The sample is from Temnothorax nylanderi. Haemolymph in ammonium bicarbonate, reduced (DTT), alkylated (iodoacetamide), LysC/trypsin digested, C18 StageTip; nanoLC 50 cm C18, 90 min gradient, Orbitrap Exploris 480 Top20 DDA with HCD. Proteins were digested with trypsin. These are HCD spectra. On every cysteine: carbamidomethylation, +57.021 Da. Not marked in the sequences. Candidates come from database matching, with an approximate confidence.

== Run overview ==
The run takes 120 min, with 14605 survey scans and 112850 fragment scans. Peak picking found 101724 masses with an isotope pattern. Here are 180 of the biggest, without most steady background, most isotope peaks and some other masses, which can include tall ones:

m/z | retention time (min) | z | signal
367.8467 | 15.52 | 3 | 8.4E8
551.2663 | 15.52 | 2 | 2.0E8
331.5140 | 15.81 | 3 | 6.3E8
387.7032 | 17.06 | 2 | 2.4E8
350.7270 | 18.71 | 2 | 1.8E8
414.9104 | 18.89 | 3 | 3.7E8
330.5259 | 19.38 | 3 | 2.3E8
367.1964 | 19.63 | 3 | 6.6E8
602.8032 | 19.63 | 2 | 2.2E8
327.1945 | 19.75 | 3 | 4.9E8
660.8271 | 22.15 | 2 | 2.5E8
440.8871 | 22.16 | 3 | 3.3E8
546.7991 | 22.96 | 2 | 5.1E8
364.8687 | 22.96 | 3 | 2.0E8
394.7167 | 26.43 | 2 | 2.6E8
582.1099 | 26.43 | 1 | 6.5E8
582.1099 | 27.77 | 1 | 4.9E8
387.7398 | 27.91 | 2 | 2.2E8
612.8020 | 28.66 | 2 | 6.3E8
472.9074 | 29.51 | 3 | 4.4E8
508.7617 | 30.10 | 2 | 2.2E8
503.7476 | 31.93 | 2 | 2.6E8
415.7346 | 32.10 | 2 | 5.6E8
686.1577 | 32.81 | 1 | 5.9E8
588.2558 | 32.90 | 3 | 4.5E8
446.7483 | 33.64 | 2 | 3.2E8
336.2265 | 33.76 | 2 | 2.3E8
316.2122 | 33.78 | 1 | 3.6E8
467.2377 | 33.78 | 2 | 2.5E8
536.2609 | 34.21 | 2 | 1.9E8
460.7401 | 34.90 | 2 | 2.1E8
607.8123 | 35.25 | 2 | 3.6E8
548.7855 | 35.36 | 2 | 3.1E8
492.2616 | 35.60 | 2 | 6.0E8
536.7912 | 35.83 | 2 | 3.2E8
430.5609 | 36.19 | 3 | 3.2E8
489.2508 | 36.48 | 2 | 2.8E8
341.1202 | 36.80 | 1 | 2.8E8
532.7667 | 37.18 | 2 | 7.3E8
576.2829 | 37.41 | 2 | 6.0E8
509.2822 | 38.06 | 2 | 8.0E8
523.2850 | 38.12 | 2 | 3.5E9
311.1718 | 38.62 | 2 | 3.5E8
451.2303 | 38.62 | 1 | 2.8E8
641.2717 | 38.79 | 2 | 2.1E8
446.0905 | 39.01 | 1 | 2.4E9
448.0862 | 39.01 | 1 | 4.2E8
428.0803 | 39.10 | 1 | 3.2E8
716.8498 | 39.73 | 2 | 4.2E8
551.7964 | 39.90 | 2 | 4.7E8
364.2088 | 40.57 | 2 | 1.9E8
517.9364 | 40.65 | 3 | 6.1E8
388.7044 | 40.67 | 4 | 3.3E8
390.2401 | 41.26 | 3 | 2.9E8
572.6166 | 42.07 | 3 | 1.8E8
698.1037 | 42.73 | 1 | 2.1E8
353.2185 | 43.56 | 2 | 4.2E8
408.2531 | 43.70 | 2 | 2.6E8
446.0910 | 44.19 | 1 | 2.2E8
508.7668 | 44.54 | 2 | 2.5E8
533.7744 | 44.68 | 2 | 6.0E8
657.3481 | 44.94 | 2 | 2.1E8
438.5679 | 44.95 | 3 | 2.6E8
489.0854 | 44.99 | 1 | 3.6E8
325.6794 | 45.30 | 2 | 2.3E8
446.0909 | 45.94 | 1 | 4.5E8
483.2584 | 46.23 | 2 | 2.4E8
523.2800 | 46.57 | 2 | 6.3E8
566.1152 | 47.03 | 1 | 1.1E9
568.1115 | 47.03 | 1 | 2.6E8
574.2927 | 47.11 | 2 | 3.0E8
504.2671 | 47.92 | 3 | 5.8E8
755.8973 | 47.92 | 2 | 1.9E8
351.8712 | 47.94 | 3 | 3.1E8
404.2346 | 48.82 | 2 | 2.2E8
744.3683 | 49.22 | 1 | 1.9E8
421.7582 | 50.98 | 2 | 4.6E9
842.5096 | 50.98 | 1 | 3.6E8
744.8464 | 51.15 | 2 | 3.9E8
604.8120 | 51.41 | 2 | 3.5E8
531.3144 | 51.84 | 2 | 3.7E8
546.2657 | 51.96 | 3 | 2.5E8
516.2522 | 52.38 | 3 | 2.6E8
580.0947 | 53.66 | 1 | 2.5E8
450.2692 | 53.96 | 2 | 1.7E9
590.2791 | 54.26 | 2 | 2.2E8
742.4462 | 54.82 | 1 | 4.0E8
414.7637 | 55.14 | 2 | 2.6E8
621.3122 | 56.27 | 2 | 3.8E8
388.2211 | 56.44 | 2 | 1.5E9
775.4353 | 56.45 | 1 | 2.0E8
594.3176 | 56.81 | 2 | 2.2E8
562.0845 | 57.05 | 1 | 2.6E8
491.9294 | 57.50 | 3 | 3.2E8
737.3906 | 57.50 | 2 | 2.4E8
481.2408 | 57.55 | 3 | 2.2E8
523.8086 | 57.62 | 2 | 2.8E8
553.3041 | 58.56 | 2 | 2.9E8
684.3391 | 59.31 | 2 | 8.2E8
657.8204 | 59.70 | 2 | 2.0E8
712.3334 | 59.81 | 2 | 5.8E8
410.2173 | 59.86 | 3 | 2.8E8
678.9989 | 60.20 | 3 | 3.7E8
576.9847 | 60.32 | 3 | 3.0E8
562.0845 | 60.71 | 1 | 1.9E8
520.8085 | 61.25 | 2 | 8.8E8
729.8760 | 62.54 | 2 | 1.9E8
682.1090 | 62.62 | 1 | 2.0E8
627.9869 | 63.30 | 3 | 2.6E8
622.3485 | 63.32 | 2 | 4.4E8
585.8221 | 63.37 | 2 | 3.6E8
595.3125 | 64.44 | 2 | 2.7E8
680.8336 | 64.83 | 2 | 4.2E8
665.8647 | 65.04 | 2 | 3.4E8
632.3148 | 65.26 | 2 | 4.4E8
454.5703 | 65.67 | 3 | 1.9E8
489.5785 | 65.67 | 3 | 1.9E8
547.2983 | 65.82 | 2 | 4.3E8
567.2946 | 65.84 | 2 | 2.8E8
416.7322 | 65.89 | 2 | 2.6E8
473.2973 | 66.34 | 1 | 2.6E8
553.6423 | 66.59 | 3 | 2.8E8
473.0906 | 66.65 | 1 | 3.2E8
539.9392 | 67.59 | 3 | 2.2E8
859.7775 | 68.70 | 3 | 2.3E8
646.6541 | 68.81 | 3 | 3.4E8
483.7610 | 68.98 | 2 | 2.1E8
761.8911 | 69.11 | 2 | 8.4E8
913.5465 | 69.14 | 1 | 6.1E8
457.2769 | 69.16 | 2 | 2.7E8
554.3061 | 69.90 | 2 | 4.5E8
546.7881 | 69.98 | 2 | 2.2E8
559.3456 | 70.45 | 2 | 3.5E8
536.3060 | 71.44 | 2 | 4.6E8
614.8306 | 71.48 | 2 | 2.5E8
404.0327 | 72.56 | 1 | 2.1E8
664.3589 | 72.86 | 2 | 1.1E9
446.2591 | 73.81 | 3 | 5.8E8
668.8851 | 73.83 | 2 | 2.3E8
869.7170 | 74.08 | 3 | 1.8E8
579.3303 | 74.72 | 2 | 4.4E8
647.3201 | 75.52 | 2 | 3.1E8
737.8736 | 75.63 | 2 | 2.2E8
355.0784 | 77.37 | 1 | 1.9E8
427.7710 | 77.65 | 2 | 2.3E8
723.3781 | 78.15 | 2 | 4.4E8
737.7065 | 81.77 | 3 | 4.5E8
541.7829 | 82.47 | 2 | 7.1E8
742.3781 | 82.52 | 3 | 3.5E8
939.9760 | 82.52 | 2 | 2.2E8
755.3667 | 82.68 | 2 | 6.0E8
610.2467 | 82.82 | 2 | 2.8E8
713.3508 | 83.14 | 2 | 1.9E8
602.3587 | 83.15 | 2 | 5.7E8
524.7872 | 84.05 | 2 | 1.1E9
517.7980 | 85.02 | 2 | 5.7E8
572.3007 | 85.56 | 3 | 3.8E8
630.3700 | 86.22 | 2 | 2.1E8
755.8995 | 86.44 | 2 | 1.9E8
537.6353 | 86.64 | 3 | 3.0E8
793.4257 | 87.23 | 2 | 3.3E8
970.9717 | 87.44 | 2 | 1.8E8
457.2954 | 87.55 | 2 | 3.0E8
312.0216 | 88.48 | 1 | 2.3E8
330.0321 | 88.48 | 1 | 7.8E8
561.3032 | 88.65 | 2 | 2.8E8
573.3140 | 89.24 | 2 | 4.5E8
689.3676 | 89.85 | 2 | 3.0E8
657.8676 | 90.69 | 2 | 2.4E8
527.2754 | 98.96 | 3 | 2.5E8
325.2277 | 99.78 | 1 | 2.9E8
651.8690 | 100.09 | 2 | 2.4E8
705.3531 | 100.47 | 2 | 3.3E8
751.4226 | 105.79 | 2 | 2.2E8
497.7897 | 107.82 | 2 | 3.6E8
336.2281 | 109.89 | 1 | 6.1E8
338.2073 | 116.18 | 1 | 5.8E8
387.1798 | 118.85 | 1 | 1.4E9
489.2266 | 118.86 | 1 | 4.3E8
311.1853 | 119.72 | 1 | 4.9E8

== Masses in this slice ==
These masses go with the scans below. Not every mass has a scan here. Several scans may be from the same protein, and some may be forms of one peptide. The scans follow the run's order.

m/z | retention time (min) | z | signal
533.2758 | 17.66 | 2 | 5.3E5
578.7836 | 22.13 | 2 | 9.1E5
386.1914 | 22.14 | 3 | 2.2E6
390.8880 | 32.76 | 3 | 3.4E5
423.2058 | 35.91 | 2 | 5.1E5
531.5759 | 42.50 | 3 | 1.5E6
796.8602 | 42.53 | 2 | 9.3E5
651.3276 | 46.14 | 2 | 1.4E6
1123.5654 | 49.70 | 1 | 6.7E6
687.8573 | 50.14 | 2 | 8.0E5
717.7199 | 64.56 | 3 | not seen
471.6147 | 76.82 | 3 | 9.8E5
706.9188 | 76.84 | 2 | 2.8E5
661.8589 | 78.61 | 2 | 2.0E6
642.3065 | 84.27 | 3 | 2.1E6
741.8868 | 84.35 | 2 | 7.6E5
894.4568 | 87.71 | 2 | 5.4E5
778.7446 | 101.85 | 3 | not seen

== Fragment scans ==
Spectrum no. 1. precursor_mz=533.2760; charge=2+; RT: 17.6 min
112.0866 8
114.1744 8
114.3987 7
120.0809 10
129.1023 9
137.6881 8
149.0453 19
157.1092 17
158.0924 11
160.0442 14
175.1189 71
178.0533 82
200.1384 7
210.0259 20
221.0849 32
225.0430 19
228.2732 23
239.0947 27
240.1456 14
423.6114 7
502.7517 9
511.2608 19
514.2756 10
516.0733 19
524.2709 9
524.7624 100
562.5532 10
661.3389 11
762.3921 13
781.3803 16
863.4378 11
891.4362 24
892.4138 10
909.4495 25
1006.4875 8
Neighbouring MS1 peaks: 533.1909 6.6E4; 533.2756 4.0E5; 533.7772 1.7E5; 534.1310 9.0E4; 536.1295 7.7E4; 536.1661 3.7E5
Leading candidate: RQQTFTER
ID confidence: 0.99
Other possibilities: none
Marked peaks:
112.0866 8 immonium R-NH3
114.1744 8 ?
114.3987 7 ?
120.0809 10 immonium F
129.1023 9 ?
137.6881 8 ?
149.0453 19 ?
157.1092 17 y1-H2O
158.0924 11 y1-NH3
160.0442 14 ?
175.1189 71 y1
178.0533 82 ?
200.1384 7 ?
210.0259 20 ?
221.0849 32 ?
225.0430 19 ?
228.2732 23 ?
239.0947 27 ?
240.1456 14 ?
423.6114 7 ?
502.7517 9 ?
511.2608 19 ?
514.2756 10 b4
516.0733 19 ?
524.2709 9 prec-H2O 2+
524.7624 100 prec-NH3 2+
562.5532 10 ?
661.3389 11 b5
762.3921 13 b6
781.3803 16 y6
863.4378 11 a7
891.4362 24 b7
892.4138 10 y7-NH3
909.4495 25 y7
1006.4875 8 ?

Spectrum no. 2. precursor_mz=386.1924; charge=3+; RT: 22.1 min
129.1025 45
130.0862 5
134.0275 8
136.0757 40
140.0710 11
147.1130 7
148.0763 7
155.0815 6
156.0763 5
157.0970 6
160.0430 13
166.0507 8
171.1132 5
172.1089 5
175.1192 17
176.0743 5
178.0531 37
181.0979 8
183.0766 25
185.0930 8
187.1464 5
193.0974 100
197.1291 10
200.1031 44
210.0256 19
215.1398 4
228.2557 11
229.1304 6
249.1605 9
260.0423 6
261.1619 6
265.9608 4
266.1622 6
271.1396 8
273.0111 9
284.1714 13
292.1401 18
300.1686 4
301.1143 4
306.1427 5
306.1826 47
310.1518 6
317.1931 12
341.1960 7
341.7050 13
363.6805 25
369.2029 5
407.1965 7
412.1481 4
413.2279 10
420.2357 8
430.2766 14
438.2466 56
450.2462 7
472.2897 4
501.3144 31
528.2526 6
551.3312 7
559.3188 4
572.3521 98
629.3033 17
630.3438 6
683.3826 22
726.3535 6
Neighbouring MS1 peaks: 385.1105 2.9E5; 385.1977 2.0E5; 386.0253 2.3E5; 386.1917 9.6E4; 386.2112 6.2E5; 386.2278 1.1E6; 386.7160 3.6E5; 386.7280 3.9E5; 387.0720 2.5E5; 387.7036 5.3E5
Leading candidate: ETLSPTDHTR
ID confidence: 0.90
Other possibilities: none
Marked peaks:
129.1025 45 ?
130.0862 5 ?
134.0275 8 ?
136.0757 40 ?
140.0710 11 ?
147.1130 7 ?
148.0763 7 ?
155.0815 6 ?
156.0763 5 ?
157.0970 6 ?
160.0430 13 ?
166.0507 8 ?
171.1132 5 ?
172.1089 5 ?
175.1192 17 y1
176.0743 5 ?
178.0531 37 ?
181.0979 8 ?
183.0766 25 ?
185.0930 8 ?
187.1464 5 ?
193.0974 100 ?
197.1291 10 ?
200.1031 44 ?
210.0256 19 ?
215.1398 4 ?
228.2557 11 ?
229.1304 6 ?
249.1605 9 ?
260.0423 6 ?
261.1619 6 ?
265.9608 4 ?
266.1622 6 ?
271.1396 8 ?
273.0111 9 ?
284.1714 13 ?
292.1401 18 ?
300.1686 4 ?
301.1143 4 ?
306.1427 5 ?
306.1826 47 ?
310.1518 6 ?
317.1931 12 ?
341.1960 7 ?
341.7050 13 ?
363.6805 25 y6 2+
369.2029 5 ?
407.1965 7 y7 2+
412.1481 4 ?
413.2279 10 y3
420.2357 8 ?
430.2766 14 ?
438.2466 56 ?
450.2462 7 ?
472.2897 4 ?
501.3144 31 ?
528.2526 6 y4
551.3312 7 ?
559.3188 4 ?
572.3521 98 ?
629.3033 17 ?
630.3438 6 ?
683.3826 22 ?
726.3535 6 y6
Looks chimeric with: AQAALAAR, 2+, precursor 386.23. Ions: 200.1031 is b2, 271.1396 is b3, 317.1931 is y3, 430.2766 is y4, 501.3144 is y5, 572.3521 is y6

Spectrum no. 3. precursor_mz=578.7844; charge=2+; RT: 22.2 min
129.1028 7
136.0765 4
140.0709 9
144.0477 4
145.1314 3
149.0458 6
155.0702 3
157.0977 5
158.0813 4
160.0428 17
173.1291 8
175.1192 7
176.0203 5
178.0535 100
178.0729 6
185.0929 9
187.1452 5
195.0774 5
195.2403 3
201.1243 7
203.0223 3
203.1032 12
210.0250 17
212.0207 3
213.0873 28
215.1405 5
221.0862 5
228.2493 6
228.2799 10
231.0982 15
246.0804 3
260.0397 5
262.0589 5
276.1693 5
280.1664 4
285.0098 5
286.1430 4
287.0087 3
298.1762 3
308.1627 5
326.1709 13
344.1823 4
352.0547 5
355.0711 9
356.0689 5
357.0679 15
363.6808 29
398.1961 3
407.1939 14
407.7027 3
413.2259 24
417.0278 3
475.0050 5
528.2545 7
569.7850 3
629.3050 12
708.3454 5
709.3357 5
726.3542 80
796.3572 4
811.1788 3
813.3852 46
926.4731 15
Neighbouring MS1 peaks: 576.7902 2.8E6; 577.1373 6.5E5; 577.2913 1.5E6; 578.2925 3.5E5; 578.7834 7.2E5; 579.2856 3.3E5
The same neutral mass as scan 2, at another charge and at about the same time. Shared peaks include scan 2's y1, y3, y4, y6, y6 2+ and y7 2+.
Leading candidate: ETLSPTDHTR
ID confidence: 0.99
Other possibilities: none
Marked peaks:
129.1028 7 ?
136.0765 4 ?
140.0709 9 ?
144.0477 4 ?
145.1314 3 ?
149.0458 6 ?
155.0702 3 ?
157.0977 5 int. SP-CO
158.0813 4 ?
160.0428 17 ?
173.1291 8 int. LS-CO
175.1192 7 y1
176.0203 5 ?
178.0535 100 ?
178.0729 6 ?
185.0929 9 int. SP
187.1452 5 int. TL-CO
195.0774 5 ?
195.2403 3 ?
201.1243 7 int. LS
203.0223 3 ?
203.1032 12 a2
210.0250 17 ?
212.0207 3 ?
213.0873 28 b2-H2O
215.1405 5 int. TL
221.0862 5 ?
228.2493 6 ?
228.2799 10 ?
231.0982 15 b2
246.0804 3 ?
260.0397 5 ?
262.0589 5 ?
276.1693 5 y2
280.1664 4 int. LSP-H2O
285.0098 5 ?
286.1430 4 int. SPT
287.0087 3 ?
298.1762 3 int. LSP
308.1627 5 ?
326.1709 13 b3-H2O
344.1823 4 b3
352.0547 5 ?
355.0711 9 ?
356.0689 5 ?
357.0679 15 ?
363.6808 29 y6 2+
398.1961 3 y7-H2O 2+
407.1939 14 y7 2+
407.7027 3 ?
413.2259 24 y3
417.0278 3 ?
475.0050 5 ?
528.2545 7 y4
569.7850 3 prec-H2O 2+
629.3050 12 ?
708.3454 5 y6-H2O
709.3357 5 ?
726.3542 80 y6
796.3572 4 y7-NH3
811.1788 3 ?
813.3852 46 y7
926.4731 15 y8

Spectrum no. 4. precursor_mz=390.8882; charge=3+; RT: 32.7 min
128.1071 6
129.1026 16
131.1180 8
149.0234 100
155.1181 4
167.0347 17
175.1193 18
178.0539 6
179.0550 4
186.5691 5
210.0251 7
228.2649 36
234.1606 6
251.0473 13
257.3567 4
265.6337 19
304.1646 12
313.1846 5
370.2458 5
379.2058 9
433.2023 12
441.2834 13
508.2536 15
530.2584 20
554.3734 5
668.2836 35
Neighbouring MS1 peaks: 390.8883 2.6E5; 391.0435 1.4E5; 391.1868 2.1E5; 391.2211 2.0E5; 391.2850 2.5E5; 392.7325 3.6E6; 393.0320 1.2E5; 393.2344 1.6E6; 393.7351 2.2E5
Leading candidate: KLQALSPEER
ID confidence: 0.99
Other possibilities: none
Marked peaks:
128.1071 6 ?
129.1026 16 ?
131.1180 8 ?
149.0234 100 ?
155.1181 4 ?
167.0347 17 ?
175.1193 18 y1
178.0539 6 ?
179.0550 4 ?
186.5691 5 ?
210.0251 7 ?
228.2649 36 ?
234.1606 6 ?
251.0473 13 ?
257.3567 4 ?
265.6337 19 y4 2+
304.1646 12 y2
313.1846 5 ?
370.2458 5 b3
379.2058 9 ?
433.2023 12 y3
441.2834 13 b4
508.2536 15 ?
530.2584 20 y4
554.3734 5 b5
668.2836 35 ?

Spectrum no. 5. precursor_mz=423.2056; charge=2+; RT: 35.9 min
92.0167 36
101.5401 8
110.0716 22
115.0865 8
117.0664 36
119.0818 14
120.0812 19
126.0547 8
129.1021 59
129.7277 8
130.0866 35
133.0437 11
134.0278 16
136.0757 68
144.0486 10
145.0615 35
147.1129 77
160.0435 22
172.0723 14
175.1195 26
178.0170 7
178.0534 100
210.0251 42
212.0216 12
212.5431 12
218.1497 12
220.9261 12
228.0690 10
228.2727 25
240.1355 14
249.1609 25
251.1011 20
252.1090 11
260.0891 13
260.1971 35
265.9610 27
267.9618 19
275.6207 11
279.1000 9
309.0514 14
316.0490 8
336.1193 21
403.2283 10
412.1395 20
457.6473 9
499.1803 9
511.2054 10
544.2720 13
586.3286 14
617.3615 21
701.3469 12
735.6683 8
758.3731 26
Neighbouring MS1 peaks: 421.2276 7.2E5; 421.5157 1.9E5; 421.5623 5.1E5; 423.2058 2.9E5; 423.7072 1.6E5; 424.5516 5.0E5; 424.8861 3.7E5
Leading candidate: SGDYYIK
ID confidence: 0.98
Other possibilities: none
Marked peaks:
92.0167 36 ?
101.5401 8 ?
110.0716 22 ?
115.0865 8 ?
117.0664 36 a2
119.0818 14 ?
120.0812 19 ?
126.0547 8 ?
129.1021 59 y1-H2O
129.7277 8 ?
130.0866 35 y1-NH3
133.0437 11 ?
134.0278 16 ?
136.0757 68 immonium Y
144.0486 10 ?
145.0615 35 b2
147.1129 77 y1
160.0435 22 ?
172.0723 14 ?
175.1195 26 ?
178.0170 7 ?
178.0534 100 ?
210.0251 42 ?
212.0216 12 ?
212.5431 12 ?
218.1497 12 ?
220.9261 12 ?
228.0690 10 ?
228.2727 25 ?
240.1355 14 ?
249.1609 25 ?
251.1011 20 ?
252.1090 11 ?
260.0891 13 b3
260.1971 35 y2
265.9610 27 ?
267.9618 19 ?
275.6207 11 ?
279.1000 9 ?
309.0514 14 ?
316.0490 8 ?
336.1193 21 int. GDY
403.2283 10 ?
412.1395 20 ?
457.6473 9 ?
499.1803 9 int. GDYY
511.2054 10 ?
544.2720 13 ?
586.3286 14 y4
617.3615 21 ?
701.3469 12 y5
735.6683 8 ?
758.3731 26 y6

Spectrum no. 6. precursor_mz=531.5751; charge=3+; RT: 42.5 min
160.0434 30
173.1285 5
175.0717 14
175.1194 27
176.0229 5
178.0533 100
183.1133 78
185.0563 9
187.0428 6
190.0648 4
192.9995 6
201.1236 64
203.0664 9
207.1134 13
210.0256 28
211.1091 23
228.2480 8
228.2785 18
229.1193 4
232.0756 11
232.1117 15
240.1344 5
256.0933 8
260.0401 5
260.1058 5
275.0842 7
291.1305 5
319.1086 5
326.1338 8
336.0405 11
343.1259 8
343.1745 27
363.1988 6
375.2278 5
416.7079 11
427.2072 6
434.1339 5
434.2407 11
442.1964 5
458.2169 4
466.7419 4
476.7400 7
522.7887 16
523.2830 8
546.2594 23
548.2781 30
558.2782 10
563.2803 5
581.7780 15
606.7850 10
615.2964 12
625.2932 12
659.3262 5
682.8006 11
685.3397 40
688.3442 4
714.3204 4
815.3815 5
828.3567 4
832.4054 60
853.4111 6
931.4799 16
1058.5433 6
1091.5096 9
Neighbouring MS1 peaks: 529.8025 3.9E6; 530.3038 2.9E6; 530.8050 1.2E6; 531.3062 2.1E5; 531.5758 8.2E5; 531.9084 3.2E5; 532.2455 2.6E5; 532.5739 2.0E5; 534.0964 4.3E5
Leading candidate: EVDSACVFHNASTR
ID confidence: 0.99
Other possibilities: none
Marked peaks:
160.0434 30 ?
173.1285 5 ?
175.0717 14 int. DS-CO
175.1194 27 y1
176.0229 5 ?
178.0533 100 ?
183.1133 78 ?
185.0563 9 int. DS-H2O
187.0428 6 ?
190.0648 4 ?
192.9995 6 ?
201.1236 64 a2
203.0664 9 int. DS
207.1134 13 ?
210.0256 28 ?
211.1091 23 b2-H2O
228.2480 8 ?
228.2785 18 ?
229.1193 4 b2
232.0756 11 int. AC
232.1117 15 int. CV-CO
240.1344 5 ?
256.0933 8 ?
260.0401 5 ?
260.1058 5 int. CV
275.0842 7 ?
291.1305 5 ?
319.1086 5 int. SAC
326.1338 8 b3-H2O
336.0405 11 ?
343.1259 8 ?
343.1745 27 y6 2+
363.1988 6 y3
375.2278 5 ?
416.7079 11 y7 2+
427.2072 6 ?
434.1339 5 int. DSAC
434.2407 11 y4
442.1964 5 ?
458.2169 4 ?
466.7419 4 ?
476.7400 7 ?
522.7887 16 ?
523.2830 8 ?
546.2594 23 y9 2+
548.2781 30 y5
558.2782 10 ?
563.2803 5 ?
581.7780 15 y10 2+
606.7850 10 ?
615.2964 12 ?
625.2932 12 y11 2+
659.3262 5 ?
682.8006 11 y12 2+
685.3397 40 y6
688.3442 4 ?
714.3204 4 ?
815.3815 5 y7-NH3
828.3567 4 ?
832.4054 60 y7
853.4111 6 ?
931.4799 16 y8
1058.5433 6 ?
1091.5096 9 y9

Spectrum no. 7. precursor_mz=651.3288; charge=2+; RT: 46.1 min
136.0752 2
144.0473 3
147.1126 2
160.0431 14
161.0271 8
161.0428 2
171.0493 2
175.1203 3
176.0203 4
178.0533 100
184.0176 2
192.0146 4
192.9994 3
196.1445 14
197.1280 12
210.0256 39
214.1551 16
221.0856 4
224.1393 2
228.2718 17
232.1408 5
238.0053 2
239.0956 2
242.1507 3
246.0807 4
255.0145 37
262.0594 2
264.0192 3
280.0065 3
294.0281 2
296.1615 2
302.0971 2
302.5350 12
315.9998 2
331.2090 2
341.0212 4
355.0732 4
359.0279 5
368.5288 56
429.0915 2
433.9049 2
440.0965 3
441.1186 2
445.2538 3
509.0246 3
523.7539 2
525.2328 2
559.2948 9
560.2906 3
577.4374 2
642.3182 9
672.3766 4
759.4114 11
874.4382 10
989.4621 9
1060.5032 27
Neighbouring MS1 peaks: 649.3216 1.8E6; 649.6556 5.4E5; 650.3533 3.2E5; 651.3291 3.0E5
Leading candidate: QIADDSLNNVGR
ID confidence: 0.99
Other possibilities: none
Marked peaks:
136.0752 2 ?
144.0473 3 ?
147.1126 2 ?
160.0431 14 ?
161.0271 8 ?
161.0428 2 ?
171.0493 2 ?
175.1203 3 y1
176.0203 4 ?
178.0533 100 ?
184.0176 2 ?
192.0146 4 ?
192.9994 3 ?
196.1445 14 ?
197.1280 12 ?
210.0256 39 ?
214.1551 16 a2
221.0856 4 ?
224.1393 2 b2-H2O
228.2718 17 ?
232.1408 5 y2
238.0053 2 ?
239.0956 2 ?
242.1507 3 b2
246.0807 4 ?
255.0145 37 ?
262.0594 2 ?
264.0192 3 ?
280.0065 3 ?
294.0281 2 ?
296.1615 2 b3-NH3
302.0971 2 int. ADD
302.5350 12 ?
315.9998 2 ?
331.2090 2 y3
341.0212 4 ?
355.0732 4 ?
359.0279 5 ?
368.5288 56 ?
429.0915 2 ?
433.9049 2 ?
440.0965 3 ?
441.1186 2 ?
445.2538 3 y4
509.0246 3 ?
523.7539 2 ?
525.2328 2 b5-H2O
559.2948 9 y5
560.2906 3 ?
577.4374 2 ?
642.3182 9 prec-H2O 2+
672.3766 4 y6
759.4114 11 y7
874.4382 10 y8
989.4621 9 y9
1060.5032 27 y10

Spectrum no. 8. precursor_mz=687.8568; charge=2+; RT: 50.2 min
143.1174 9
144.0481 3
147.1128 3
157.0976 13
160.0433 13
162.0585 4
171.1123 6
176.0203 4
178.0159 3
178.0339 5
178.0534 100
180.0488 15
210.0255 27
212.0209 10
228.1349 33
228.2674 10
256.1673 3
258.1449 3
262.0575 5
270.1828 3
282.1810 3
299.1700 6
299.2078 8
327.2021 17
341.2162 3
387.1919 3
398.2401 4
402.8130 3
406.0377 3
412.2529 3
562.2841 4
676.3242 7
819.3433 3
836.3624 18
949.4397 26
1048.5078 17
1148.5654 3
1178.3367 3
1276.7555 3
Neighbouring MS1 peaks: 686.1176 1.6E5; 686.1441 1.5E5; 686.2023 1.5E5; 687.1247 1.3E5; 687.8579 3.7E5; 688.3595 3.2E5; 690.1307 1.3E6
Leading candidate: GVAVVICNGTQEK
ID confidence: 0.99
Other possibilities: none
Marked peaks:
143.1174 9 ?
144.0481 3 ?
147.1128 3 y1
157.0976 13 b2
160.0433 13 ?
162.0585 4 ?
171.1123 6 ?
176.0203 4 ?
178.0159 3 ?
178.0339 5 ?
178.0534 100 ?
180.0488 15 ?
210.0255 27 ?
212.0209 10 ?
228.1349 33 b3
228.2674 10 ?
256.1673 3 ?
258.1449 3 y2-H2O
262.0575 5 ?
270.1828 3 int. VAV
282.1810 3 ?
299.1700 6 ?
299.2078 8 a4
327.2021 17 b4
341.2162 3 ?
387.1919 3 y3-NH3
398.2401 4 ?
402.8130 3 ?
406.0377 3 ?
412.2529 3 ?
562.2841 4 y5
676.3242 7 y6
819.3433 3 ?
836.3624 18 y7
949.4397 26 y8
1048.5078 17 y9
1148.5654 3 ?
1178.3367 3 ?
1276.7555 3 ?

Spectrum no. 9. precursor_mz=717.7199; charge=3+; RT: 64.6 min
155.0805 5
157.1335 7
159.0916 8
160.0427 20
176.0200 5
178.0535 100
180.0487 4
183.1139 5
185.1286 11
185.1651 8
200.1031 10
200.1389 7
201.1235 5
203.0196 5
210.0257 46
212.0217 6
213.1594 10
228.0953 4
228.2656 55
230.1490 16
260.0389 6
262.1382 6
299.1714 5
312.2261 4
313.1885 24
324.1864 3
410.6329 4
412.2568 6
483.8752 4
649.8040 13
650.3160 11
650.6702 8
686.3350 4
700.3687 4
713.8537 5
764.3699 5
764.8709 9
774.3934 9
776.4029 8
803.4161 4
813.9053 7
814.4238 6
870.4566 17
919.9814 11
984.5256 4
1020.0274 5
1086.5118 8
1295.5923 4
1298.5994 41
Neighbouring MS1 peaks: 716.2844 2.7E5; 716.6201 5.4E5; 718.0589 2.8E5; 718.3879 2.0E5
Leading candidate: IAQVLVTKPDFYNEETRK
ID confidence: 0.99
Other possibilities: none
Marked peaks:
155.0805 5 ?
157.1335 7 a2
159.0916 8 ?
160.0427 20 ?
176.0200 5 ?
178.0535 100 ?
180.0487 4 ?
183.1139 5 ?
185.1286 11 b2
185.1651 8 ?
200.1031 10 ?
200.1389 7 ?
201.1235 5 ?
203.0196 5 ?
210.0257 46 ?
212.0217 6 ?
213.1594 10 ?
228.0953 4 ?
228.2656 55 ?
230.1490 16 ?
260.0389 6 ?
262.1382 6 ?
299.1714 5 int. AQV
312.2261 4 int. VLV
313.1885 24 b3
324.1864 3 ?
410.6329 4 ?
412.2568 6 b4
483.8752 4 ?
649.8040 13 y10 2+
650.3160 11 ?
650.6702 8 ?
686.3350 4 ?
700.3687 4 ?
713.8537 5 y11 2+
764.3699 5 y12 2+
764.8709 9 y12 2+ 13C
774.3934 9 ?
776.4029 8 y6
803.4161 4 ?
813.9053 7 y13 2+
814.4238 6 ?
870.4566 17 y14 2+
919.9814 11 y15 2+
984.5256 4 ?
1020.0274 5 ?
1086.5118 8 y8
1295.5923 4 ?
1298.5994 41 y10

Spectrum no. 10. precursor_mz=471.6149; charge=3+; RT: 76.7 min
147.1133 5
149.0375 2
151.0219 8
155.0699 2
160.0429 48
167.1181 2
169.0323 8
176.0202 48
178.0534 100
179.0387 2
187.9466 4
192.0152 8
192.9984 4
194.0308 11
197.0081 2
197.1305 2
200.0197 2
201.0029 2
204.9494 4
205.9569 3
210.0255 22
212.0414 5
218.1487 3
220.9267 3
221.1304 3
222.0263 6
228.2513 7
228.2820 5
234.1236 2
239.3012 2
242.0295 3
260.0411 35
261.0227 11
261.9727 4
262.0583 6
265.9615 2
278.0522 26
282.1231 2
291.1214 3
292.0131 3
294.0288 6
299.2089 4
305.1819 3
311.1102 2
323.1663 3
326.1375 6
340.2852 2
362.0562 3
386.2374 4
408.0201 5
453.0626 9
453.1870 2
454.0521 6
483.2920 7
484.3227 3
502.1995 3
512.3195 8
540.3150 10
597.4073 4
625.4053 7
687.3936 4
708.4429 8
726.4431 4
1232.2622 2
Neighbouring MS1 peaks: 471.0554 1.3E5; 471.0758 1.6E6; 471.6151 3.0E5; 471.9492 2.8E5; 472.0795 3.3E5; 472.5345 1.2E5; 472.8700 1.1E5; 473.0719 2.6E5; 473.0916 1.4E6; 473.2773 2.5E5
Leading candidate: LRELLTFGPPAAK
ID confidence: 0.90
Other possibilities: none
Marked peaks:
147.1133 5 y1
149.0375 2 ?
151.0219 8 ?
155.0699 2 ?
160.0429 48 ?
167.1181 2 ?
169.0323 8 ?
176.0202 48 ?
178.0534 100 ?
179.0387 2 ?
187.9466 4 ?
192.0152 8 ?
192.9984 4 ?
194.0308 11 ?
197.0081 2 ?
197.1305 2 ?
200.0197 2 ?
201.0029 2 ?
204.9494 4 ?
205.9569 3 ?
210.0255 22 ?
212.0414 5 ?
218.1487 3 y2
220.9267 3 ?
221.1304 3 ?
222.0263 6 ?
228.2513 7 ?
228.2820 5 ?
234.1236 2 ?
239.3012 2 ?
242.0295 3 ?
260.0411 35 ?
261.0227 11 ?
261.9727 4 ?
262.0583 6 ?
265.9615 2 ?
278.0522 26 ?
282.1231 2 ?
291.1214 3 ?
292.0131 3 ?
294.0288 6 ?
299.2089 4 ?
305.1819 3 ?
311.1102 2 ?
323.1663 3 ?
326.1375 6 ?
340.2852 2 ?
362.0562 3 ?
386.2374 4 y4
408.0201 5 ?
453.0626 9 ?
453.1870 2 ?
454.0521 6 ?
483.2920 7 y5
484.3227 3 a4
502.1995 3 ?
512.3195 8 b4
540.3150 10 y6
597.4073 4 a5
625.4053 7 b5
687.3936 4 y7
708.4429 8 b6-H2O
726.4431 4 b6
1232.2622 2 ?

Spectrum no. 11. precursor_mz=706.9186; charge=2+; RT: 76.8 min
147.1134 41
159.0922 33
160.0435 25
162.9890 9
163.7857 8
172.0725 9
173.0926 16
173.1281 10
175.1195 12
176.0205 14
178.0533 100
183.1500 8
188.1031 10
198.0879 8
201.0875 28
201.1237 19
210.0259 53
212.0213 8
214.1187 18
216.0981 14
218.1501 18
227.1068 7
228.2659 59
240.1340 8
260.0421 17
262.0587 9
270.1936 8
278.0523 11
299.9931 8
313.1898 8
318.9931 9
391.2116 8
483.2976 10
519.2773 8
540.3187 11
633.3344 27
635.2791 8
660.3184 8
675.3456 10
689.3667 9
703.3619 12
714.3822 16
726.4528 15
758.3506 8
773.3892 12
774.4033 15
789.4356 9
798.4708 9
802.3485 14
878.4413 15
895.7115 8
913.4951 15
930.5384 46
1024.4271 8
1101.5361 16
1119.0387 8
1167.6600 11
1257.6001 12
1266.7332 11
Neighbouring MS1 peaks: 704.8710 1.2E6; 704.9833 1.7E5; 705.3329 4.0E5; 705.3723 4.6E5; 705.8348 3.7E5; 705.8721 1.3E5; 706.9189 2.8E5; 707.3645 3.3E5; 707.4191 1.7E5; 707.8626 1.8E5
The same neutral mass as scan 10, in a different charge state and at about the same time. Recurring here: that scan's b6, y1, y2, y5 and y6.
Leading candidate: LRELLTFGPPAAK
ID confidence: 0.99
Other possibilities: none
Marked peaks:
147.1134 41 y1
159.0922 33 ?
160.0435 25 ?
162.9890 9 ?
163.7857 8 ?
172.0725 9 ?
173.0926 16 ?
173.1281 10 ?
175.1195 12 ?
176.0205 14 ?
178.0533 100 ?
183.1500 8 ?
188.1031 10 ?
198.0879 8 ?
201.0875 28 ?
201.1237 19 y2-NH3
210.0259 53 ?
212.0213 8 ?
214.1187 18 ?
216.0981 14 ?
218.1501 18 y2
227.1068 7 ?
228.2659 59 ?
240.1340 8 ?
260.0421 17 ?
262.0587 9 ?
270.1936 8 b2
278.0523 11 ?
299.9931 8 ?
313.1898 8 ?
318.9931 9 ?
391.2116 8 ?
483.2976 10 y5
519.2773 8 ?
540.3187 11 y6
633.3344 27 ?
635.2791 8 ?
660.3184 8 ?
675.3456 10 ?
689.3667 9 ?
703.3619 12 ?
714.3822 16 ?
726.4528 15 b6
758.3506 8 ?
773.3892 12 ?
774.4033 15 ?
789.4356 9 ?
798.4708 9 ?
802.3485 14 ?
878.4413 15 ?
895.7115 8 ?
913.4951 15 ?
930.5384 46 b8
1024.4271 8 ?
1101.5361 16 ?
1119.0387 8 ?
1167.6600 11 ?
1257.6001 12 ?
1266.7332 11 b12

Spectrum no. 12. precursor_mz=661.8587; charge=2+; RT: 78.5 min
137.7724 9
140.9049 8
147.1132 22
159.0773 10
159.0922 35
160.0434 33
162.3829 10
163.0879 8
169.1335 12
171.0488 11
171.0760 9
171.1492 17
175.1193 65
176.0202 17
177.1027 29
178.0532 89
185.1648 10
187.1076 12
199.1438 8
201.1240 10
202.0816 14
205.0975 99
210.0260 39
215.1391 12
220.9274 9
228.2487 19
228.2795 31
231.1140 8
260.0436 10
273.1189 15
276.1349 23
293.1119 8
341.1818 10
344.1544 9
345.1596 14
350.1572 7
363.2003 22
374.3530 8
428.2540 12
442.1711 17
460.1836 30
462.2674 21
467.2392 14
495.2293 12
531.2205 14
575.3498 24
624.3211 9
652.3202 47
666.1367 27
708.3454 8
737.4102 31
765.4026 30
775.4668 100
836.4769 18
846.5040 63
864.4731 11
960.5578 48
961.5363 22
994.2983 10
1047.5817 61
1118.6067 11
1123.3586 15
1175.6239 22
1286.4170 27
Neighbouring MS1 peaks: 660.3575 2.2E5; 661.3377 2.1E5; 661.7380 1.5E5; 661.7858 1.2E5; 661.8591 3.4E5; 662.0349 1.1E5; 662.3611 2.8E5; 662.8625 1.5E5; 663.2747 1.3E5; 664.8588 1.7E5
Leading candidate: FGASNAISLVSTR
ID confidence: 0.99
Other possibilities: none
Marked peaks:
137.7724 9 ?
140.9049 8 ?
147.1132 22 ?
159.0773 10 int. AS
159.0922 35 ?
160.0434 33 ?
162.3829 10 ?
163.0879 8 ?
169.1335 12 ?
171.0488 11 ?
171.0760 9 ?
171.1492 17 ?
175.1193 65 y1
176.0202 17 ?
177.1027 29 a2
178.0532 89 ?
185.1648 10 ?
187.1076 12 int. VS
199.1438 8 ?
201.1240 10 int. IS
202.0816 14 int. SN
205.0975 99 b2
210.0260 39 ?
215.1391 12 ?
220.9274 9 ?
228.2487 19 ?
228.2795 31 ?
231.1140 8 ?
260.0436 10 ?
273.1189 15 int. ASN
276.1349 23 b3
293.1119 8 ?
341.1818 10 ?
344.1544 9 int. ASNA
345.1596 14 b4-H2O
350.1572 7 ?
363.2003 22 y3
374.3530 8 ?
428.2540 12 ?
442.1711 17 ?
460.1836 30 b5-NH3
462.2674 21 y4
467.2392 14 ?
495.2293 12 ?
531.2205 14 b6-NH3
575.3498 24 y5
624.3211 9 ?
652.3202 47 ?
666.1367 27 ?
708.3454 8 ?
737.4102 31 ?
765.4026 30 ?
775.4668 100 y7
836.4769 18 ?
846.5040 63 y8
864.4731 11 ?
960.5578 48 y9
961.5363 22 ?
994.2983 10 ?
1047.5817 61 y10
1118.6067 11 y11
1123.3586 15 ?
1175.6239 22 ?
1286.4170 27 ?

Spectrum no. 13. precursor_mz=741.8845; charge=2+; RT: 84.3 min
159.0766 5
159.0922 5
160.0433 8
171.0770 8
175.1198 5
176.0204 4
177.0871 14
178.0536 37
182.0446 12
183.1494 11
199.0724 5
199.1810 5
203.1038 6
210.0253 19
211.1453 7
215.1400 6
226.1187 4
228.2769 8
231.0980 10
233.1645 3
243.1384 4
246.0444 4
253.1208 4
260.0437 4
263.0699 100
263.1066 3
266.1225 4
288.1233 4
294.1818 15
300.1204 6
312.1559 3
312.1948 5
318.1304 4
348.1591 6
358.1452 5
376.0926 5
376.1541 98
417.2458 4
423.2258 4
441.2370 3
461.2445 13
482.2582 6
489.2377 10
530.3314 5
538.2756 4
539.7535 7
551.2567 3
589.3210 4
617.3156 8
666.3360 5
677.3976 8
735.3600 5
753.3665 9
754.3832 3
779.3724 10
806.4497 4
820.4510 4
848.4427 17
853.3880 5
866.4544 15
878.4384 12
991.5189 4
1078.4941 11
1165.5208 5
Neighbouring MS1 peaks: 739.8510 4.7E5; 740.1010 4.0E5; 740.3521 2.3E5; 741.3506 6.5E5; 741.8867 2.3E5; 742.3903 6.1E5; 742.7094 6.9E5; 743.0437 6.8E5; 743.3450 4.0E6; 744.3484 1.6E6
Leading candidate: TWLHQSLPLTESA
ID confidence: 0.95
Other possibilities: none
Marked peaks:
159.0766 5 y2-H2O
159.0922 5 immonium W
160.0433 8 ?
171.0770 8 ?
175.1198 5 ?
176.0204 4 ?
177.0871 14 y2
178.0536 37 ?
182.0446 12 ?
183.1494 11 ?
199.0724 5 ?
199.1810 5 ?
203.1038 6 ?
210.0253 19 ?
211.1453 7 ?
215.1400 6 ?
226.1187 4 ?
228.2769 8 ?
231.0980 10 ?
233.1645 3 ?
243.1384 4 ?
246.0444 4 ?
253.1208 4 ?
260.0437 4 ?
263.0699 100 ?
263.1066 3 ?
266.1225 4 ?
288.1233 4 y3-H2O
294.1818 15 ?
300.1204 6 ?
312.1559 3 ?
312.1948 5 ?
318.1304 4 ?
348.1591 6 ?
358.1452 5 ?
376.0926 5 ?
376.1541 98 ?
417.2458 4 ?
423.2258 4 ?
441.2370 3 ?
461.2445 13 ?
482.2582 6 b8 2+
489.2377 10 ?
530.3314 5 ?
538.2756 4 b4
539.7535 7 ?
551.2567 3 ?
589.3210 4 b10 2+
617.3156 8 y6
666.3360 5 b5
677.3976 8 ?
735.3600 5 b6-H2O
753.3665 9 b6
754.3832 3 ?
779.3724 10 ?
806.4497 4 ?
820.4510 4 ?
848.4427 17 b7-H2O
853.3880 5 ?
866.4544 15 b7
878.4384 12 ?
991.5189 4 ?
1078.4941 11 ?
1165.5208 5 ?

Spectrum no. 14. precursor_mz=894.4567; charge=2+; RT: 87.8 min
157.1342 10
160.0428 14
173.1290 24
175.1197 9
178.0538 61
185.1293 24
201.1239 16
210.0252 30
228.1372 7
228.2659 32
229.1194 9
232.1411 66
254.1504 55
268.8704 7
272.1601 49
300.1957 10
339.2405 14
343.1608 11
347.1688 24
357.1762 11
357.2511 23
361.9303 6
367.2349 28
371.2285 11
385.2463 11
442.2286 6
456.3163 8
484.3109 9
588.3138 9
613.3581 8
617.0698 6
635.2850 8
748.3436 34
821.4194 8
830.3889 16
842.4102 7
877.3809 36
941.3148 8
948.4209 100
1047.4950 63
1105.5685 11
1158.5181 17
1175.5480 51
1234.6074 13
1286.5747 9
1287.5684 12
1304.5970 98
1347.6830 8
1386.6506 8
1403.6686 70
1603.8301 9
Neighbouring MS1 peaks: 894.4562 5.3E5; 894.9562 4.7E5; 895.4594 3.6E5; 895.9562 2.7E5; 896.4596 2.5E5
Leading candidate: LASIVEQVAECQIDGR
ID confidence: 0.99
Other possibilities: none
Marked peaks:
157.1342 10 a2
160.0428 14 ?
173.1290 24 int. SI-CO
175.1197 9 y1
178.0538 61 ?
185.1293 24 b2
201.1239 16 int. SI
210.0252 30 ?
228.1372 7 int. QV
228.2659 32 ?
229.1194 9 int. VE
232.1411 66 y2
254.1504 55 b3-H2O
268.8704 7 ?
272.1601 49 b3
300.1957 10 int. SIV
339.2405 14 ?
343.1608 11 ?
347.1688 24 y3
357.1762 11 int. VEQ
357.2511 23 a4
361.9303 6 ?
367.2349 28 b4-H2O
371.2285 11 int. ASIV
385.2463 11 b4
442.2286 6 ?
456.3163 8 a5
484.3109 9 b5
588.3138 9 y5
613.3581 8 b6
617.0698 6 ?
635.2850 8 ?
748.3436 34 y6
821.4194 8 ?
830.3889 16 ?
842.4102 7 ?
877.3809 36 y7
941.3148 8 ?
948.4209 100 y8
1047.4950 63 y9
1105.5685 11 ?
1158.5181 17 y10-NH3
1175.5480 51 y10
1234.6074 13 ?
1286.5747 9 y11-H2O
1287.5684 12 y11-NH3
1304.5970 98 y11
1347.6830 8 ?
1386.6506 8 y12-NH3
1403.6686 70 y12
1603.8301 9 ?

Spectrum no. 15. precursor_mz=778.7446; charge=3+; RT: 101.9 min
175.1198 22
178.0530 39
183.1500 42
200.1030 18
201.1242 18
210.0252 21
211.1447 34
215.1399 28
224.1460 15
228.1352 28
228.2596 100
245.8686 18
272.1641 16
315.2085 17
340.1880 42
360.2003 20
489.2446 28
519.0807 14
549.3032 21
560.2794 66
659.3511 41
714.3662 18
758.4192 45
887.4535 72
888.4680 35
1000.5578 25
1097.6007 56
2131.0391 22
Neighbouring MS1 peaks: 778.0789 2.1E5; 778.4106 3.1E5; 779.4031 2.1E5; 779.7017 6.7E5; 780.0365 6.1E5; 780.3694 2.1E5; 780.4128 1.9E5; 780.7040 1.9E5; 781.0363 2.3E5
Leading candidate: IGTLFTQAAGSSTPIEVVAENAR at M+2
ID confidence: 0.90
Other possibilities: none
Marked peaks:
175.1198 22 y1
178.0530 39 ?
183.1500 42 int. PI-CO
200.1030 18 int. QA
201.1242 18 ?
210.0252 21 ?
211.1447 34 int. PI
215.1399 28 int. TL
224.1460 15 ?
228.1352 28 ?
228.2596 100 ?
245.8686 18 ?
272.1641 16 b3
315.2085 17 ?
340.1880 42 int. PIE
360.2003 20 y3
489.2446 28 y4
519.0807 14 ?
549.3032 21 y10 2+
560.2794 66 y5
659.3511 41 y6
714.3662 18 ?
758.4192 45 y7
887.4535 72 ?
888.4680 35 ?
1000.5578 25 ?
1097.6007 56 y10
2131.0391 22 ?

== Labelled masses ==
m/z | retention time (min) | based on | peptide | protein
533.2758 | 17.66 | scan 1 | RQQTFTER | Delta-1-pyrroline-5-carboxylate synthase (A0A4S2L0W7)
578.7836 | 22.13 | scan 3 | ETLSPTDHTR | Delta-1-pyrroline-5-carboxylate synthase (A0A4S2L0W7)
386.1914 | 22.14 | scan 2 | ETLSPTDHTR | Delta-1-pyrroline-5-carboxylate synthase (A0A4S2L0W7)
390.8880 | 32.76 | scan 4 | KLQALSPEER | Delta-1-pyrroline-5-carboxylate synthase (A0A4S2L0W7)
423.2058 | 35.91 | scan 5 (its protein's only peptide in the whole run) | SGDYYIK | Translocon-associated protein subunit delta (A0A6J1PKF2) (rests on one peptide)
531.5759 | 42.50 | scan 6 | EVDSACVFHNASTR | Delta-1-pyrroline-5-carboxylate synthase (A0A4S2L0W7)
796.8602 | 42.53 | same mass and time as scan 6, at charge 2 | EVDSACVFHNASTR | Delta-1-pyrroline-5-carboxylate synthase (A0A4S2L0W7)
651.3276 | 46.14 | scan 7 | QIADDSLNNVGR | Delta-1-pyrroline-5-carboxylate synthase (A0A4S2L0W7)
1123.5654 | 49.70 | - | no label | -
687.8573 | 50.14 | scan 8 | GVAVVICNGTQEK | Delta-1-pyrroline-5-carboxylate synthase (A0A4S2L0W7)
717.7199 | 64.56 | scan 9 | IAQVLVTKPDFYNEETRK | Delta-1-pyrroline-5-carboxylate synthase (A0A4S2L0W7)
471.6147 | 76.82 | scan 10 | LRELLTFGPPAAK | Delta-1-pyrroline-5-carboxylate synthase (A0A4S2L0W7)
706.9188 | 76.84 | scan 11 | LRELLTFGPPAAK | Delta-1-pyrroline-5-carboxylate synthase (A0A4S2L0W7)
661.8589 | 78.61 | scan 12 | FGASNAISLVSTR | Delta-1-pyrroline-5-carboxylate synthase (A0A4S2L0W7)
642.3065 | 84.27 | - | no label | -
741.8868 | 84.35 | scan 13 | TWLHQSLPLTESA | Delta-1-pyrroline-5-carboxylate synthase (A0A4S2L0W7)
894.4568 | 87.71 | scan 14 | LASIVEQVAECQIDGR | Delta-1-pyrroline-5-carboxylate synthase (A0A4S2L0W7)
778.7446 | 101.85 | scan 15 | IGTLFTQAAGSSTPIEVVAENAR at M+2 | Delta-1-pyrroline-5-carboxylate synthase (A0A4S2L0W7)

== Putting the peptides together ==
- Scans 1, 2, 3, 4, 6, 7, 8, 9, 10, 11, 12, 13, 14 and 15: 12 peptides of Delta-1-pyrroline-5-carboxylate synthase (DBV15_09412, A0A4S2L0W7, Temnothorax longispinosus). These scans cover residues 49-56, 87-102, 131-140, 175-192, 316-328, 339-361, 366-375, 433-444, 518-530, 641-653, 704-717 and 772-784 of its 784 residues.